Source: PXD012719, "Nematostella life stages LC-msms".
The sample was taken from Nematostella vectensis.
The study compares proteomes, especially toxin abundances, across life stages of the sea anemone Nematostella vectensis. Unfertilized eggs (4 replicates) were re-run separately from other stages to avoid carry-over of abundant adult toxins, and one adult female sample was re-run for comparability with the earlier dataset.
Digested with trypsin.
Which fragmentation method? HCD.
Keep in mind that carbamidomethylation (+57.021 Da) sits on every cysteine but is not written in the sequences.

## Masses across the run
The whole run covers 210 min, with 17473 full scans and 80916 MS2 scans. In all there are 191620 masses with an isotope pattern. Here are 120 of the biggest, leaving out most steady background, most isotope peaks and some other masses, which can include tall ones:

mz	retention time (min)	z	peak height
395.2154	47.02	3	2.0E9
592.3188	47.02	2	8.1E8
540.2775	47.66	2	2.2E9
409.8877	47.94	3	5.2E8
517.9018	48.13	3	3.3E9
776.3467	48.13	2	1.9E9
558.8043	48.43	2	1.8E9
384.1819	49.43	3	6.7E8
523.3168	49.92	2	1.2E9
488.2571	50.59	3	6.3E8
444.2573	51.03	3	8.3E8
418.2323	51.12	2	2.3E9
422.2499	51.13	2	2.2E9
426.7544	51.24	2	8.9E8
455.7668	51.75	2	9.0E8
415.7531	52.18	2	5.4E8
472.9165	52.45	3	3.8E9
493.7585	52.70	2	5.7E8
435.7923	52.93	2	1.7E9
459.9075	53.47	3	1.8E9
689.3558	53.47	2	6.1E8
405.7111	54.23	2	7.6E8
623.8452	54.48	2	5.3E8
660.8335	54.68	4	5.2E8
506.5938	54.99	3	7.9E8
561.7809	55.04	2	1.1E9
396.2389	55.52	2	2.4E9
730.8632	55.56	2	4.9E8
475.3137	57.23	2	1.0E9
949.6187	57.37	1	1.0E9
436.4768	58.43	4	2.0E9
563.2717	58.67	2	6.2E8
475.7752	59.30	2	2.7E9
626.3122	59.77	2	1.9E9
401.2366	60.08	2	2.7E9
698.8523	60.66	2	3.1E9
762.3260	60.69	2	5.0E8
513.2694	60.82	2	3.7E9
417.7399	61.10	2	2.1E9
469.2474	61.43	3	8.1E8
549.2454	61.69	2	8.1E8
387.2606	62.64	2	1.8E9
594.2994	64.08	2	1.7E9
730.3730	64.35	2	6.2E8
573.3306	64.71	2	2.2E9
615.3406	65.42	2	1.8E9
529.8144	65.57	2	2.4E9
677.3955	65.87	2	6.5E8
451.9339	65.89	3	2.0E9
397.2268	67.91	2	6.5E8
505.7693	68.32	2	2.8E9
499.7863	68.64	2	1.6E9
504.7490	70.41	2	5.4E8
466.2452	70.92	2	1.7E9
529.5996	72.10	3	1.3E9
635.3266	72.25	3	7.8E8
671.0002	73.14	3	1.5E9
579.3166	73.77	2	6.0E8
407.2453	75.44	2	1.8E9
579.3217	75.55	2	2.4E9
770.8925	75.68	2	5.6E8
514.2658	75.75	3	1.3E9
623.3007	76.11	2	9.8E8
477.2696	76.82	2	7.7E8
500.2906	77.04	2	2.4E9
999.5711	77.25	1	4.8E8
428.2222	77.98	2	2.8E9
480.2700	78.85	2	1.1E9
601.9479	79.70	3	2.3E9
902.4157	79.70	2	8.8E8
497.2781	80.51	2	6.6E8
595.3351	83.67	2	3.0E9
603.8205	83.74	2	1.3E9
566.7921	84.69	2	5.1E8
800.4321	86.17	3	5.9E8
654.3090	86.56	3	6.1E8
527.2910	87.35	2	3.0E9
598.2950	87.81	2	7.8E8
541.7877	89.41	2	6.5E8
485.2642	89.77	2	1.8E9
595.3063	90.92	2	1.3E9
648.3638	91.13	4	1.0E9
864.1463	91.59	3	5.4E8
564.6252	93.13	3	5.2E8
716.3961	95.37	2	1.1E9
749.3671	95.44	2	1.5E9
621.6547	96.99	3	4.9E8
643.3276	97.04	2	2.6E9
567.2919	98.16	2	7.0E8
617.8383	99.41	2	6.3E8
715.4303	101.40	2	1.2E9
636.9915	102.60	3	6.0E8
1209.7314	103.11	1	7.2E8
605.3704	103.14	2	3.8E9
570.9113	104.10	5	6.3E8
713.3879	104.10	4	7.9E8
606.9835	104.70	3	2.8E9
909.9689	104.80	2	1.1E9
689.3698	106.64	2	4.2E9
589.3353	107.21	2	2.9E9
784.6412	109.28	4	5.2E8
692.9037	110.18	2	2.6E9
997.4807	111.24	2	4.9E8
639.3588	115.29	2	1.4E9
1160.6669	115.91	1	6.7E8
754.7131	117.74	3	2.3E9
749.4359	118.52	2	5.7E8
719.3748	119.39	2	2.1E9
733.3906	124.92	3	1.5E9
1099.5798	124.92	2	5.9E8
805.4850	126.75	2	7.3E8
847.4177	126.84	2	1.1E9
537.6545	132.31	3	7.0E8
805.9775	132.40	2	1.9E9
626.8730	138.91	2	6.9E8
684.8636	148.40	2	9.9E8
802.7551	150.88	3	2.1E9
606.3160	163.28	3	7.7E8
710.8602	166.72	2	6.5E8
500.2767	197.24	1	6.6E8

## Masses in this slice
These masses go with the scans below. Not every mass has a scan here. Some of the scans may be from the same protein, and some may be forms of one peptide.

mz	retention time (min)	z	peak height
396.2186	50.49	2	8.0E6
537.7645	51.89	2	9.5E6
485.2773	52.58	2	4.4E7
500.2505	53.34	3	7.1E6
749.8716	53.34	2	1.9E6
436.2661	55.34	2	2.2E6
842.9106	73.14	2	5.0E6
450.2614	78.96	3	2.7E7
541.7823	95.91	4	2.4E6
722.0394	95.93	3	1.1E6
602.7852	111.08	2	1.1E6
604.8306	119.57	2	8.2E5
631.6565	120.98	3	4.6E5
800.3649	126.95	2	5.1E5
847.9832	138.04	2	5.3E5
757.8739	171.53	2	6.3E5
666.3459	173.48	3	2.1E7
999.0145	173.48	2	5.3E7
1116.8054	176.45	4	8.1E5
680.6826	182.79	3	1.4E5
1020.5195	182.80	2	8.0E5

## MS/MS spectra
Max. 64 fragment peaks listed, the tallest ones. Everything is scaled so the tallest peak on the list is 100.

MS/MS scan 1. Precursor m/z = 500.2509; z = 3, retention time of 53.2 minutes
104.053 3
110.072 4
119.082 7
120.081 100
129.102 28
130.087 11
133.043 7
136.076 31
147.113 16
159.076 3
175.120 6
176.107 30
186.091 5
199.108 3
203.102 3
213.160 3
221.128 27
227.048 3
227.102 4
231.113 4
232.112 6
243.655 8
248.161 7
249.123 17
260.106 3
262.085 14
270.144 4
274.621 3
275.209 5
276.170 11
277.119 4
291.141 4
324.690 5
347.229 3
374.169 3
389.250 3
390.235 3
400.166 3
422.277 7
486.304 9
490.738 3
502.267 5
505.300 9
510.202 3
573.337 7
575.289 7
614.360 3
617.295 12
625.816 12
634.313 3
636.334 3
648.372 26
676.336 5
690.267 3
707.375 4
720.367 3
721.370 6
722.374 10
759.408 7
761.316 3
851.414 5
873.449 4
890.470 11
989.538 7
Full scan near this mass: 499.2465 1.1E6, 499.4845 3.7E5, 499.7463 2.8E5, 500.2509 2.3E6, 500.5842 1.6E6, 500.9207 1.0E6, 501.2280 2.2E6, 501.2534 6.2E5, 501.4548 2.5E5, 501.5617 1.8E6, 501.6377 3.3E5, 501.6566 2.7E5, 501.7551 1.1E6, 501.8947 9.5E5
Peptide matches:
- FTTCVNQPEFKK, probability 99%
Protein: Elongation factor 1-gamma (NEMVEDRAFT_v1g178546, A7RIW1)
Explained peaks: immonium F 120.081; y(1)-H2O 129.102; y(1)-NH3 130.087; immonium C(cam) 133.043; y(1) 147.113; internal-PE-CO 199.108; internal-TT 203.102; a(2) 221.128; internal-PE 227.102; b(2)-H2O 231.113; internal-CV-CO 232.112; b(2) 249.123; internal-CV 260.106; internal-TC 262.085; y(2) 275.209; internal-FK 276.170; internal-EF 277.119; y(5)++ 324.690; internal-PEF 374.169; y(3) 422.277; internal-PEFK 502.267; b(4) 510.202; y(9)++ 575.289; y(10)-NH3++ 617.295; y(10)++ 625.816; y(5) 648.372; y(11)++ 676.336; y(6)-NH3 759.408; y(7)-NH3 873.449; y(7) 890.470; y(8) 989.538

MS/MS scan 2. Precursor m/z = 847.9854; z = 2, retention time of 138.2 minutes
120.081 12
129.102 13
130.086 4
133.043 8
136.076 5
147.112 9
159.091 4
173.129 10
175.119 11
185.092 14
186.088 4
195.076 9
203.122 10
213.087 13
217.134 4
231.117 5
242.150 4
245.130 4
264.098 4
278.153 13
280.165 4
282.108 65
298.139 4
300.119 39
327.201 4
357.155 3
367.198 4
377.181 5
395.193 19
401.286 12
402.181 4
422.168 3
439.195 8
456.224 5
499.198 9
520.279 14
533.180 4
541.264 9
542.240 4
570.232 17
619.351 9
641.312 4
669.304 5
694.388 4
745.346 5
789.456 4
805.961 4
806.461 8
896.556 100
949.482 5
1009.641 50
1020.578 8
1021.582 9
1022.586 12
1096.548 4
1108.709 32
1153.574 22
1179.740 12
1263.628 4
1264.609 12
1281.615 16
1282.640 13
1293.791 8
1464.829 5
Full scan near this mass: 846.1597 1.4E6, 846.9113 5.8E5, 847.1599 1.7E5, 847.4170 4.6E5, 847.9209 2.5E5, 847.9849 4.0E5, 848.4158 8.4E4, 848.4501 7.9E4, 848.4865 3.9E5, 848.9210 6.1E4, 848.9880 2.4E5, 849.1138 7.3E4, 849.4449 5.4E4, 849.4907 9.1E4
Peptide matches:
- MVGNNAVIPVLADILR, probability 99%
Protein: V-type proton ATPase subunit H (NEMVEDRAFT_v1g164874, A7S0D1)
Explained peaks: y(1) 175.119; a(2) 203.122; b(2) 231.117; y(3) 401.286; b(4) 402.181; b(5)-NH3 499.198; b(6)-NH3 570.232; b(7)-NH3 669.304; y(8) 896.556; y(9) 1009.641; y(10) 1108.709; y(11) 1179.740; y(12) 1293.791
Another precursor seems to contribute: DPSIQGFCGIVEIMK, charge 2, m/z 847.42; its peaks: y(1) 147.112; b(2) 213.087; y(2) 278.153; b(3) 300.119; y(4) 520.279; b(5) 541.264; y(5) 619.351; b(7) 745.346; y(7) 789.456; y(8) 949.482; y(9) 1096.548; y(10) 1153.574

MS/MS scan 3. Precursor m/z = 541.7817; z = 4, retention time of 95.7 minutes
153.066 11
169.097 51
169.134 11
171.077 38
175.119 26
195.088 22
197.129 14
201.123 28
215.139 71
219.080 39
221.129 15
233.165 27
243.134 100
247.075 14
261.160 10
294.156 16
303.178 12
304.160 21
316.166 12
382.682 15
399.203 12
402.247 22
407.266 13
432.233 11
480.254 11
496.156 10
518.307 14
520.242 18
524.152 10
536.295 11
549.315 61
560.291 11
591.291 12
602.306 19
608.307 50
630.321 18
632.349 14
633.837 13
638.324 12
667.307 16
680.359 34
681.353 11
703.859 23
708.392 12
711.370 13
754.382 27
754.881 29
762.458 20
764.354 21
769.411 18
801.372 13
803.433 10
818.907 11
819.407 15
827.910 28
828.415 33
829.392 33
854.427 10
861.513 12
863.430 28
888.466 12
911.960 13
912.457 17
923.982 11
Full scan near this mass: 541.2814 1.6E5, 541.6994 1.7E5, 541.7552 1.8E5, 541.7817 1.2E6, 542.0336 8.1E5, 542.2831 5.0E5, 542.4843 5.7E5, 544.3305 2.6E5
Peptide matches:
- IEVPAFTFGKDNHTAEFLK, probability 99%
Protein: Elongation factor 1-gamma (NEMVEDRAFT_v1g178546, A7RIW1)
Explained peaks: a(2) 215.139; b(2) 243.134; internal-PAF 316.166; y(3) 407.266; y(8)++ 480.254; y(4)-H2O 518.307; y(16)+++ 608.307; y(11)++ 630.321; y(12)++ 703.859; y(6) 708.392; y(13)++ 754.382; y(13)++ 13C 754.881; y(14)-H2O++ 818.907; y(14)-NH3++ 819.407; y(14)++ 827.910; y(7)-NH3 828.415; y(15)-H2O++ 854.427; y(15)++ 863.430; y(16)++ 911.960; y(16)++ 13C 912.457

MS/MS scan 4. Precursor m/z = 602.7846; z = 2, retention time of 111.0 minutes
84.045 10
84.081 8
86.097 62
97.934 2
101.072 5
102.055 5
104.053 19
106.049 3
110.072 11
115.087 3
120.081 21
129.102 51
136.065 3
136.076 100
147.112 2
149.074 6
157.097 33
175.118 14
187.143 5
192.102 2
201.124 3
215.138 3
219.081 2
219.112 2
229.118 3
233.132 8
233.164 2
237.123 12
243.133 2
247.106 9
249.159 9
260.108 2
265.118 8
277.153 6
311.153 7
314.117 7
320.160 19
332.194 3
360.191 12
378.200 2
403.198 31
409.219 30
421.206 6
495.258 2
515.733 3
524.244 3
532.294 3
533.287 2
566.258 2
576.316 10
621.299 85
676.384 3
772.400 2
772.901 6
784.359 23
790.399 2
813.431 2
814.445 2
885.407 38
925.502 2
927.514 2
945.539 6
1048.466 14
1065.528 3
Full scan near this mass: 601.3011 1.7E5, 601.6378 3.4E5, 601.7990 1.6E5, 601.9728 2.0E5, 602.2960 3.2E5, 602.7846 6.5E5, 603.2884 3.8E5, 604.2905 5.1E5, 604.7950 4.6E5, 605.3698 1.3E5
Peptide matches:
- [Carbamyl]-LYTYPDSFR, probability 85%
Protein: Elongation factor 1-gamma (NEMVEDRAFT_v1g178546, A7RIW1)
Explained peaks: immonium L/I 86.097; immonium F 120.081; a(1) 129.102; immonium Y 136.076; b(1) 157.097; y(1) 175.118; internal-YT-CO 237.123; internal-YT-H2O 247.106; internal-YT 265.118; y(5)++ 311.153; b(2) 320.160; b(3)-H2O 403.198; y(3) 409.219; b(3) 421.206; y(8)-H2O++ 515.733; y(4) 524.244; b(4)-H2O 566.258; y(5) 621.299; y(6) 784.359; y(7) 885.407; y(8) 1048.466

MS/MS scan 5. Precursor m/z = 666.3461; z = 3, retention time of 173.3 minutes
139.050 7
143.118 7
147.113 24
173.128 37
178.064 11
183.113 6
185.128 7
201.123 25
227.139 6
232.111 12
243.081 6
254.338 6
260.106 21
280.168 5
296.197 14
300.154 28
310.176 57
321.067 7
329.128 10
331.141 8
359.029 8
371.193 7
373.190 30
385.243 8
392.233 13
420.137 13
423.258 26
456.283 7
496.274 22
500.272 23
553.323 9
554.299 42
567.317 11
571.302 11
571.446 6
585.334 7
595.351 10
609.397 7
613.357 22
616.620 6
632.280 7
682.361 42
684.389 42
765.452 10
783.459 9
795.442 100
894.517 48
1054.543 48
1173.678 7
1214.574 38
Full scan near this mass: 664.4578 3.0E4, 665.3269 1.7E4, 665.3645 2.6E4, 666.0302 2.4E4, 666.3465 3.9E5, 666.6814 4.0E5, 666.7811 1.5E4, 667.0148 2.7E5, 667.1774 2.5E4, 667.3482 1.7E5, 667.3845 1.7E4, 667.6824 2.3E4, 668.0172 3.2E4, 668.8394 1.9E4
Peptide matches:
- VTLADIAVCCVLQMLYK, probability 99%
Protein: Elongation factor 1-gamma (NEMVEDRAFT_v1g178546, A7RIW1)
Explained peaks: y(1) 147.113; a(2) 173.128; b(2)-H2O 183.113; internal-LA 185.128; b(2) 201.123; internal-VC-CO 232.111; internal-VC 260.106; b(3)-H2O 296.197; internal-LAD 300.154; y(2) 310.176; internal-CC 321.067; internal-AVC 331.141; internal-ADIA 371.193; internal-CVL 373.190; b(4) 385.243; internal-VCC 420.137; y(3) 423.258; b(5) 500.272; y(4) 554.299; b(6)-H2O 595.351; b(6) 613.357; y(5) 682.361; b(7) 684.389; b(8)-H2O 765.452; b(8) 783.459; y(6) 795.442; y(7) 894.517; y(8) 1054.543; y(9) 1214.574

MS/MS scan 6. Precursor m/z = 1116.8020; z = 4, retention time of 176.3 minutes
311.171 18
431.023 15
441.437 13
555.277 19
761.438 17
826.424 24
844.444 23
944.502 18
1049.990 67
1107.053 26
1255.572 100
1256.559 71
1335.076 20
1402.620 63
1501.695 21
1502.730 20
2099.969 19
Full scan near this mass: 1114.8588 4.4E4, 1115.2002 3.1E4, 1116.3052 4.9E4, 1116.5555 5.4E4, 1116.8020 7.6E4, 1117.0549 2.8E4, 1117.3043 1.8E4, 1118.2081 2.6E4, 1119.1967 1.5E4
Peptide matches:
- GTTAELSALVVQYVN[Deamidated]FADQELLPAAATWVFPTYGMMQYHK at M+2, probability 25%
- GTTAELSALVVQYVNFADQELLPAAATWVFPTYGMMQYHK at M+3, probability 20%
- GTTAELSALVVQ[Deamidated]YVNFADQELLPAAATWVFPTYGMMQYHK at M+2, probability 5%
- GTTAELSALVVQYVNFADQ[Deamidated]ELLPAAATWVFPTYGMMQYHK at M+2, probability 5%
Either deamidation, or the instrument picked a heavier isotope.
Protein: Elongation factor 1-gamma (NEMVEDRAFT_v1g178546, A7RIW1), if the peptide is right
Explained peaks (best match): internal-PAAA 311.171; b(6)-H2O 555.277; b(9)-H2O 826.424; b(9) 844.444; y(18)++ 1049.990; y(10) 1255.572; y(11) 1402.620; y(12) 1501.695

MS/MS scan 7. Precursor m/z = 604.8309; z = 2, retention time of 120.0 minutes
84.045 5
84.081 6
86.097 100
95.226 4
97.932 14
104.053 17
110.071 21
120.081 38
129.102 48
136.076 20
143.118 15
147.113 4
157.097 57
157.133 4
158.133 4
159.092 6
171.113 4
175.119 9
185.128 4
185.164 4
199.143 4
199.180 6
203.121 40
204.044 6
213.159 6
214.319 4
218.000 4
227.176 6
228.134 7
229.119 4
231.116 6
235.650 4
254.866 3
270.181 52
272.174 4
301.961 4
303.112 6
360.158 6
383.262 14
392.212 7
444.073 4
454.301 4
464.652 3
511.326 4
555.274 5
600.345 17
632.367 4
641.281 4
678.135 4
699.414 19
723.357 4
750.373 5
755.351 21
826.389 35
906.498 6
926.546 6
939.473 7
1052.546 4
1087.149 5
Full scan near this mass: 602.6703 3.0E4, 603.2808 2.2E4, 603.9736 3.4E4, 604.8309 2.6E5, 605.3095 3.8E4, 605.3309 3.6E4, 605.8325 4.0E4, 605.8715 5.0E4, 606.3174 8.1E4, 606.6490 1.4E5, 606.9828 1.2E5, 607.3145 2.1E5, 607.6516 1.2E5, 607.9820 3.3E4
Peptide matches:
- [Carbamyl]-ILIAAEYSGTK, probability 90%
Protein: Elongation factor 1-gamma (NEMVEDRAFT_v1g178546, A7RIW1)
Explained peaks: immonium E-H2O 84.045; immonium K-NH3 84.081; immonium L/I 86.097; a(1) 129.102; immonium Y 136.076; y(1) 147.113; b(1) 157.097; internal-IA-CO 157.133; internal-IA 185.128; internal-LI-CO 199.180; internal-LI 227.176; b(2) 270.181; b(3) 383.262; y(4) 392.212; b(4) 454.301; y(5) 555.274; y(7) 755.351; y(8) 826.389; y(9) 939.473; y(10) 1052.546

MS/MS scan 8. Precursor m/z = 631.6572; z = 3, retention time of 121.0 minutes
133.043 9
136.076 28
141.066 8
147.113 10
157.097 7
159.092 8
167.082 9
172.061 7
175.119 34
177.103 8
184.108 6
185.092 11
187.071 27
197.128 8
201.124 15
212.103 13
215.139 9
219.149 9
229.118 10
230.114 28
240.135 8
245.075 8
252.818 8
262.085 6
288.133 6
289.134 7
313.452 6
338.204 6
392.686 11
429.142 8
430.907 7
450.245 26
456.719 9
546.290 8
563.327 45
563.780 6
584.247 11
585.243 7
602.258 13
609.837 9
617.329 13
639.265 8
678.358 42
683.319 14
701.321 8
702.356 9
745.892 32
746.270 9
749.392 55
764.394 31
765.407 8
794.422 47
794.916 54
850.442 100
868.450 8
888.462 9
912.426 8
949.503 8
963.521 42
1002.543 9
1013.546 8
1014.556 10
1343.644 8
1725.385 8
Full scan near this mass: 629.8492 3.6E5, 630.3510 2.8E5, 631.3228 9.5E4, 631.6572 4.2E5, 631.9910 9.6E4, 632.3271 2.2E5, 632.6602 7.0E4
Peptide matches:
- QMGEVGVTQLTADLFQR, probability 99%
Protein: JmjC domain-containing protein (NEMVEDRAFT_v1g248390, A7T0R8)
Explained peaks: internal-VG 157.097; y(1) 175.119; internal-GE 187.071; internal-LT-H2O 197.128; internal-VT 201.124; internal-TQ-H2O 212.103; internal-LT 215.139; internal-EV 229.118; internal-TQ 230.114; a(3) 289.134; b(4)-NH3 429.142; y(3) 450.245; y(9)++ 546.290; y(4) 563.327; b(6)-H2O 584.247; b(6)-NH3 585.243; b(6) 602.258; y(5) 678.358; b(7)-H2O 683.319; b(7) 701.321; y(6) 749.392; y(7) 850.442; b(9)-H2O 912.426; y(8) 963.521

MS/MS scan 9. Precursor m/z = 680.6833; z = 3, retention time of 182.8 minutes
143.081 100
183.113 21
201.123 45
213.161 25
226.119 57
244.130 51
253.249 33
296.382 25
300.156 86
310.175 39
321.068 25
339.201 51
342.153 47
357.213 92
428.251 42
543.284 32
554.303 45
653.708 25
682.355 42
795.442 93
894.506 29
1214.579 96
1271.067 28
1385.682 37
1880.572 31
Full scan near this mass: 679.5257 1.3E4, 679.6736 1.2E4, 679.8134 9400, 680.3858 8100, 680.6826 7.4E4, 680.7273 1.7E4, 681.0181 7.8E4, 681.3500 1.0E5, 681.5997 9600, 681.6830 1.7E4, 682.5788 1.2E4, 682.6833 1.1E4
Compared with scan 5, the neutral mass is about 43.01 Da heavier. Recurring here: scan 5's y(2), y(4), y(5), y(6), y(7) and y(9). Moved by the same mass: scan 5's b(2) to 244.130, b(4) to 428.251, b(5) to 543.284.
Peptide matches:
- [Carbamyl]-VTLADIAVCCVLQMLYK, probability 90%
Protein: Elongation factor 1-gamma (NEMVEDRAFT_v1g178546, A7RIW1)
Explained peaks: b(1) 143.081; internal-VL 213.161; b(2)-H2O 226.119; b(2) 244.130; internal-LAD 300.156; y(2) 310.175; internal-CC 321.068; b(3)-H2O 339.201; b(3) 357.213; b(4) 428.251; b(5) 543.284; y(4) 554.303; y(5) 682.355; y(6) 795.442; y(7) 894.506; y(9) 1214.579

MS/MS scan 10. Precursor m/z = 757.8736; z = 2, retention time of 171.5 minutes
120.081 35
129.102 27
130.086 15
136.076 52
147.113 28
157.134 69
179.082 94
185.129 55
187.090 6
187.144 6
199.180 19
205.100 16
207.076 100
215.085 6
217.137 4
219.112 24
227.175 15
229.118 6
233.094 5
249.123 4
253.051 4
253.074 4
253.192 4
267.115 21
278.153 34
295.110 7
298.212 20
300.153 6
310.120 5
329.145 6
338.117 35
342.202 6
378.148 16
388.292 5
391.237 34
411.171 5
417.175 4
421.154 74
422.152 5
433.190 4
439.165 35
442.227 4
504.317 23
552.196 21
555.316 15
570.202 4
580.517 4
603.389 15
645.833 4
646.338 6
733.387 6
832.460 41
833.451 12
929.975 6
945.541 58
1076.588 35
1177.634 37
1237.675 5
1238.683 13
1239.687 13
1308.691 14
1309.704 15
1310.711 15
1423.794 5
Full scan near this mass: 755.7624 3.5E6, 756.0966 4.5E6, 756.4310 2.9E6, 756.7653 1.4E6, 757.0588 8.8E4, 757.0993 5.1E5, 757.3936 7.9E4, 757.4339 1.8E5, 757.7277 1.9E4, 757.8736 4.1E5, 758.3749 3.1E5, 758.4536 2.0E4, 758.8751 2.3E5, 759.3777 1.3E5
Peptide matches:
- [Carbamyl]-YMTMLNDVLLMK, probability 90%
Protein: Elongation factor 1-gamma (NEMVEDRAFT_v1g178546, A7RIW1)
Explained peaks: y(1)-H2O 129.102; y(1)-NH3 130.086; immonium Y 136.076; y(1) 147.113; a(1) 179.082; internal-LL-CO 199.180; internal-MT-CO 205.100; b(1) 207.076; internal-MT-H2O 215.085; internal-LL 227.175; internal-MT 233.094; y(2) 278.153; a(2) 310.120; internal-NDV 329.145; b(2) 338.117; y(3) 391.237; a(3) 411.171; b(3)-H2O 421.154; b(3) 439.165; internal-LNDV 442.227; y(4) 504.317; b(4)-H2O 552.196; b(4) 570.202; y(5) 603.389; y(11)-H2O++ 645.833; y(11)-H2O++ 13C 646.338; y(7) 832.460; y(8) 945.541; y(9) 1076.588; y(10) 1177.634

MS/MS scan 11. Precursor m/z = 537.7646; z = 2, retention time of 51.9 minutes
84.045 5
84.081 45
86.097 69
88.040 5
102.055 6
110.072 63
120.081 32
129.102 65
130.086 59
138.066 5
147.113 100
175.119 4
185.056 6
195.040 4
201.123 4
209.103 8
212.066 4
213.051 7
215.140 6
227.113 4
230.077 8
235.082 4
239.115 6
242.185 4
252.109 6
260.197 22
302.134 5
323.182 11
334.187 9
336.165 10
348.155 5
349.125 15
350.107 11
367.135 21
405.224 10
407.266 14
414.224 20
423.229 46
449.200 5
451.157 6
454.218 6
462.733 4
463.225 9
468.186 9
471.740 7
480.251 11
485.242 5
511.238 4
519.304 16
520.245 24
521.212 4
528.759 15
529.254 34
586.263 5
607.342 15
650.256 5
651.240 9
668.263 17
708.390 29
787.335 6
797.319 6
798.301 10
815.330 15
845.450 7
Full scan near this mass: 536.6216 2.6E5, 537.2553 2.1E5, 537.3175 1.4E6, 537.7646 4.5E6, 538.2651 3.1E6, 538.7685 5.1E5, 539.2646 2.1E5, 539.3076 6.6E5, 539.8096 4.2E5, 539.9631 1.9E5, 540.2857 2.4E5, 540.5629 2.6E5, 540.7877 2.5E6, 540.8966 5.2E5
Against scan 3, the neutral mass is about 1089.58 Da lighter. The peaks in common include scan 3's y(3), y(6) and y(8)++.
Peptide matches:
- DNHTAEFLK, probability 99%
Protein: Elongation factor 1-gamma (NEMVEDRAFT_v1g178546, A7RIW1)
Explained peaks: immonium E-H2O 84.045; immonium K-NH3 84.081; immonium L/I 86.097; a(1) 88.040; immonium E 102.055; immonium H 110.072; immonium F 120.081; y(1)-H2O 129.102; y(1)-NH3 130.086; y(1) 147.113; b(2)-H2O 212.066; b(2)-NH3 213.051; b(2) 230.077; internal-HT 239.115; y(2)-H2O 242.185; internal-NH 252.109; y(2) 260.197; internal-TAE 302.134; internal-AEF 348.155; b(3)-H2O 349.125; b(3)-NH3 350.107; b(3) 367.135; y(3) 407.266; y(7)-H2O++ 414.224; y(7)++ 423.229; internal-TAEF 449.200; b(4)-NH3 451.157; b(4) 468.186; y(8)-NH3++ 471.740; y(8)++ 480.251; b(5)-H2O 521.212; precursor-H2O++ 528.759; precursor-NH3++ 529.254; y(5) 607.342; b(6)-H2O 650.256; b(6)-NH3 651.240; b(6) 668.263; y(6) 708.390; a(7) 787.335; b(7)-H2O 797.319; b(7)-NH3 798.301; b(7) 815.330; y(7) 845.450

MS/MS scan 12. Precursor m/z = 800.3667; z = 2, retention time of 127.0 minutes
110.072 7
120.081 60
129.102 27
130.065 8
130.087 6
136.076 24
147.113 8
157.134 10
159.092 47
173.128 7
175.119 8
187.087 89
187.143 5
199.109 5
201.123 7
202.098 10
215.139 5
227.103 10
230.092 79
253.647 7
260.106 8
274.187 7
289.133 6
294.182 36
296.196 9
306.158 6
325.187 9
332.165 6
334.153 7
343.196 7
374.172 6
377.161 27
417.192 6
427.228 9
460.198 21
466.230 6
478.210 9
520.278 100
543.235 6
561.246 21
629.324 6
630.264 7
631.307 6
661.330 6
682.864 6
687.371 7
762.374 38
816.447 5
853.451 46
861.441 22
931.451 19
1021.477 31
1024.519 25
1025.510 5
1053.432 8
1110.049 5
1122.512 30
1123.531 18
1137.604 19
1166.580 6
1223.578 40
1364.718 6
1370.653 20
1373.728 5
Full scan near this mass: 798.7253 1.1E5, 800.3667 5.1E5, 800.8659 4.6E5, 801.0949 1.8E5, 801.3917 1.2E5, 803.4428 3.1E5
Peptide matches:
- [Carbamyl]-WFTTCVNQPEFK, probability 90%
Protein: Elongation factor 1-gamma (NEMVEDRAFT_v1g178546, A7RIW1)
Explained peaks: immonium F 120.081; y(1)-H2O 129.102; y(1)-NH3 130.087; y(1) 147.113; immonium W 159.092; internal-PE-CO 199.109; a(1) 202.098; internal-PE 227.103; b(1) 230.092; internal-CV 260.106; y(2) 294.182; internal-PEF 374.172; b(2) 377.161; b(3)-H2O 460.198; b(3) 478.210; y(4) 520.278; b(4)-H2O 561.246; y(5)-NH3 631.307; y(6) 762.374; y(7) 861.441; y(8) 1021.477; y(9) 1122.512; y(10) 1223.578; y(11) 1370.653

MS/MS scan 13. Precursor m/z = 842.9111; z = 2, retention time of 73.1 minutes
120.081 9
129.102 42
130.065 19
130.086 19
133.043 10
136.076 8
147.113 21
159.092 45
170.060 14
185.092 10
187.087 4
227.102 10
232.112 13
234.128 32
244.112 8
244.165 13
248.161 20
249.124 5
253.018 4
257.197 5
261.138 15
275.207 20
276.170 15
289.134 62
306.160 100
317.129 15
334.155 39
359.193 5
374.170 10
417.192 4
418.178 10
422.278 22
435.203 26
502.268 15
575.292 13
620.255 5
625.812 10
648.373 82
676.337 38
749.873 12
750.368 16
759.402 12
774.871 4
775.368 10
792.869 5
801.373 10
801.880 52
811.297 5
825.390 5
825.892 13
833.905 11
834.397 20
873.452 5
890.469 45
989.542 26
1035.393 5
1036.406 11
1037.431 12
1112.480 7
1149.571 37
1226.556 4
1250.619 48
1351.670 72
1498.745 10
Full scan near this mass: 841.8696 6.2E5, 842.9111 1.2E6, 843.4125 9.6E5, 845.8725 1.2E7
Against scan 1, this peptide measures about 186.08 Da heavier. Recurring here: scan 1's y(2), y(3), y(5), y(7), y(8), y(9)++, y(10)++ and y(11)++. Shifted by that mass: scan 1's b(2) to 435.203 (b(3) here).
Peptide matches:
- WFTTCVNQPEFKK, probability 99%
Protein: Elongation factor 1-gamma (NEMVEDRAFT_v1g178546, A7RIW1)
Explained peaks: immonium F 120.081; y(1)-H2O 129.102; y(1)-NH3 130.086; immonium C(cam) 133.043; y(1) 147.113; immonium W 159.092; internal-PE 227.102; internal-FT 249.124; y(2)-H2O 257.197; y(2) 275.207; internal-FK 276.170; a(2) 306.160; b(2) 334.155; internal-PEF 374.170; b(3)-H2O 417.192; y(3) 422.278; b(3) 435.203; internal-PEFK 502.268; y(9)++ 575.292; y(10)++ 625.812; y(5) 648.373; y(11)++ 676.337; y(12)++ 749.873; y(12)++ 13C 750.368; y(6)-NH3 759.402; precursor-H2O++ 833.905; precursor-NH3++ 834.397; y(7)-NH3 873.452; y(7) 890.469; y(8) 989.542; y(9) 1149.571; y(10) 1250.619; y(11) 1351.670; y(12) 1498.745

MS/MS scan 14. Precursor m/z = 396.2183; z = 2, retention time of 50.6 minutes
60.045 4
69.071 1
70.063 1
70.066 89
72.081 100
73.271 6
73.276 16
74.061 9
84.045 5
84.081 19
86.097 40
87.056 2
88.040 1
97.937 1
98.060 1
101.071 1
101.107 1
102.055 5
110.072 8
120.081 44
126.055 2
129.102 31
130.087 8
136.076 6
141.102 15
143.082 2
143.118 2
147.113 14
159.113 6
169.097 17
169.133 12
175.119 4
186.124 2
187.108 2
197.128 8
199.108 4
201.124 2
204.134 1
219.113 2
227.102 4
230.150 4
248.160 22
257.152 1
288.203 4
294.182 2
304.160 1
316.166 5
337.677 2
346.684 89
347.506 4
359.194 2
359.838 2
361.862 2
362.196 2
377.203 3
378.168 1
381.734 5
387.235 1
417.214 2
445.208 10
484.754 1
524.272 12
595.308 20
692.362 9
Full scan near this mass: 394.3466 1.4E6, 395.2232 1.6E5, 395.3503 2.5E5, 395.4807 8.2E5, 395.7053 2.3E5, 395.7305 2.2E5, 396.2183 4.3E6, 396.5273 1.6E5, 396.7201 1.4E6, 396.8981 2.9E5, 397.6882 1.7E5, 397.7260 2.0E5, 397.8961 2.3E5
Peptide matches:
- VPAFETK, probability 99%
Protein: Elongation factor 1-gamma (NEMVEDRAFT_v1g178546, A7RIW1)
Explained peaks: immonium P 70.066; immonium V 72.081; immonium T 74.061; immonium E-H2O 84.045; immonium K-NH3 84.081; immonium K 101.107; immonium E 102.055; immonium F 120.081; y(1)-H2O 129.102; y(1)-NH3 130.087; internal-PA-CO 141.102; y(1) 147.113; internal-PA 169.097; a(2) 169.133; b(2) 197.128; internal-AF 219.113; y(2)-H2O 230.150; y(2) 248.160; internal-PAF 316.166; y(6)-H2O++ 337.677; y(6)++ 346.684; y(3)-H2O 359.194; y(3) 377.203; internal-FET 378.168; internal-PAFE 445.208; y(4) 524.272; y(5) 595.308; y(6) 692.362

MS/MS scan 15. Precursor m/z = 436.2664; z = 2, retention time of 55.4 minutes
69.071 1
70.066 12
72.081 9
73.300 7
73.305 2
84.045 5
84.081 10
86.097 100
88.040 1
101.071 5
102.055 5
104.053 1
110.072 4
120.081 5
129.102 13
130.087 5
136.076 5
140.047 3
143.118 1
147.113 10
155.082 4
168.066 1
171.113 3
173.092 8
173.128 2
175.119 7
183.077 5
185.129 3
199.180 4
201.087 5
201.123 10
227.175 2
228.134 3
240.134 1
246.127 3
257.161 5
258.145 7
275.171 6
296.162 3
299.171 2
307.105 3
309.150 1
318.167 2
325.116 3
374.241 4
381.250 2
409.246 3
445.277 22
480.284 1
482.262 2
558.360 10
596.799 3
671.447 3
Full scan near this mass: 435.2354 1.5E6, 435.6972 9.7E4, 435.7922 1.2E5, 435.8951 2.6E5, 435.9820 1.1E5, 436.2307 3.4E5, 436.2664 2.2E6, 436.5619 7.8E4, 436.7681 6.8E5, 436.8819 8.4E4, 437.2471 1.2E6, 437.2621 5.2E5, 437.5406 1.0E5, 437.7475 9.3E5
Peptide matches:
- EALLAVQK, probability 99%
Protein: V-type proton ATPase subunit H (NEMVEDRAFT_v1g164874, A7S0D1)
Explained peaks: immonium V 72.081; immonium E-H2O 84.045; immonium K-NH3 84.081; immonium L/I 86.097; immonium Q 101.071; a(1) 102.055; y(1)-H2O 129.102; y(1)-NH3 130.087; internal-AV-CO 143.118; y(1) 147.113; internal-AV 171.113; a(2) 173.092; b(2)-H2O 183.077; internal-AL 185.129; internal-LL-CO 199.180; b(2) 201.087; internal-LL 227.175; internal-VQ 228.134; y(2)-H2O 257.161; y(2)-NH3 258.145; y(2) 275.171; b(3)-H2O 296.162; internal-AVQ 299.171; y(3) 374.241; b(4)-H2O 409.246; y(4) 445.277; b(5)-H2O 480.284; y(5) 558.360; y(6) 671.447

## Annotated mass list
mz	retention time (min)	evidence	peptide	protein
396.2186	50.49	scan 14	VPAFETK	Elongation factor 1-gamma (A7RIW1)
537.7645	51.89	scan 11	DNHTAEFLK	Elongation factor 1-gamma (A7RIW1)
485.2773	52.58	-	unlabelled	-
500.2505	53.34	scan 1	FTTCVNQPEFKK	Elongation factor 1-gamma (A7RIW1)
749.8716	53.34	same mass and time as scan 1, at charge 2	FTTCVNQPEFKK	Elongation factor 1-gamma (A7RIW1)
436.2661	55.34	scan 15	EALLAVQK	V-type proton ATPase subunit H (A7S0D1)
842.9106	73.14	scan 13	WFTTCVNQPEFKK	Elongation factor 1-gamma (A7RIW1)
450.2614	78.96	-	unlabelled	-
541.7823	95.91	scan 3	IEVPAFTFGKDNHTAEFLK	Elongation factor 1-gamma (A7RIW1)
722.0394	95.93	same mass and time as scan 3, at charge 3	IEVPAFTFGKDNHTAEFLK	Elongation factor 1-gamma (A7RIW1)
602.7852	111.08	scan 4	[Carbamyl]-LYTYPDSFR	Elongation factor 1-gamma (A7RIW1)
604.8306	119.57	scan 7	[Carbamyl]-ILIAAEYSGTK	Elongation factor 1-gamma (A7RIW1)
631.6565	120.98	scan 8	QMGEVGVTQLTADLFQR	JmjC domain-containing protein (A7T0R8)
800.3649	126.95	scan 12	[Carbamyl]-WFTTCVNQPEFK	Elongation factor 1-gamma (A7RIW1)
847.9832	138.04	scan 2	MVGNNAVIPVLADILR	V-type proton ATPase subunit H (A7S0D1)
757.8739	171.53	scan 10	[Carbamyl]-YMTMLNDVLLMK	Elongation factor 1-gamma (A7RIW1)
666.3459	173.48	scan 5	VTLADIAVCCVLQMLYK	Elongation factor 1-gamma (A7RIW1)
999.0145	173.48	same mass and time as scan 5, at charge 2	VTLADIAVCCVLQMLYK	Elongation factor 1-gamma (A7RIW1)
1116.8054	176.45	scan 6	GTTAELSALVVQYVN[Deamidated]FADQELLPAAATWVFPTYGMMQYHK at M+2 (only a guess)	Elongation factor 1-gamma (A7RIW1), if the peptide is right
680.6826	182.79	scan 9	[Carbamyl]-VTLADIAVCCVLQMLYK	Elongation factor 1-gamma (A7RIW1)
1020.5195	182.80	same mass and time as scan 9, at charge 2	[Carbamyl]-VTLADIAVCCVLQMLYK	Elongation factor 1-gamma (A7RIW1)

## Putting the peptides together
- Scans 1, 3, 4, 5, 7, 9, 10, 11, 12, 13 and 14: 10 peptides of Elongation factor 1-gamma (NEMVEDRAFT_v1g178546, A7RIW1). These scans cover residues 6-14, 18-47, 54-60, 134-145, 153-169 and 186-198 of its 425 residues. Scan 6 may belong here too.
- Scans 2 and 15: 2 peptides of V-type proton ATPase subunit H (NEMVEDRAFT_v1g164874, A7S0D1). These scans cover residues 236-251 and 426-433 of its 449 residues.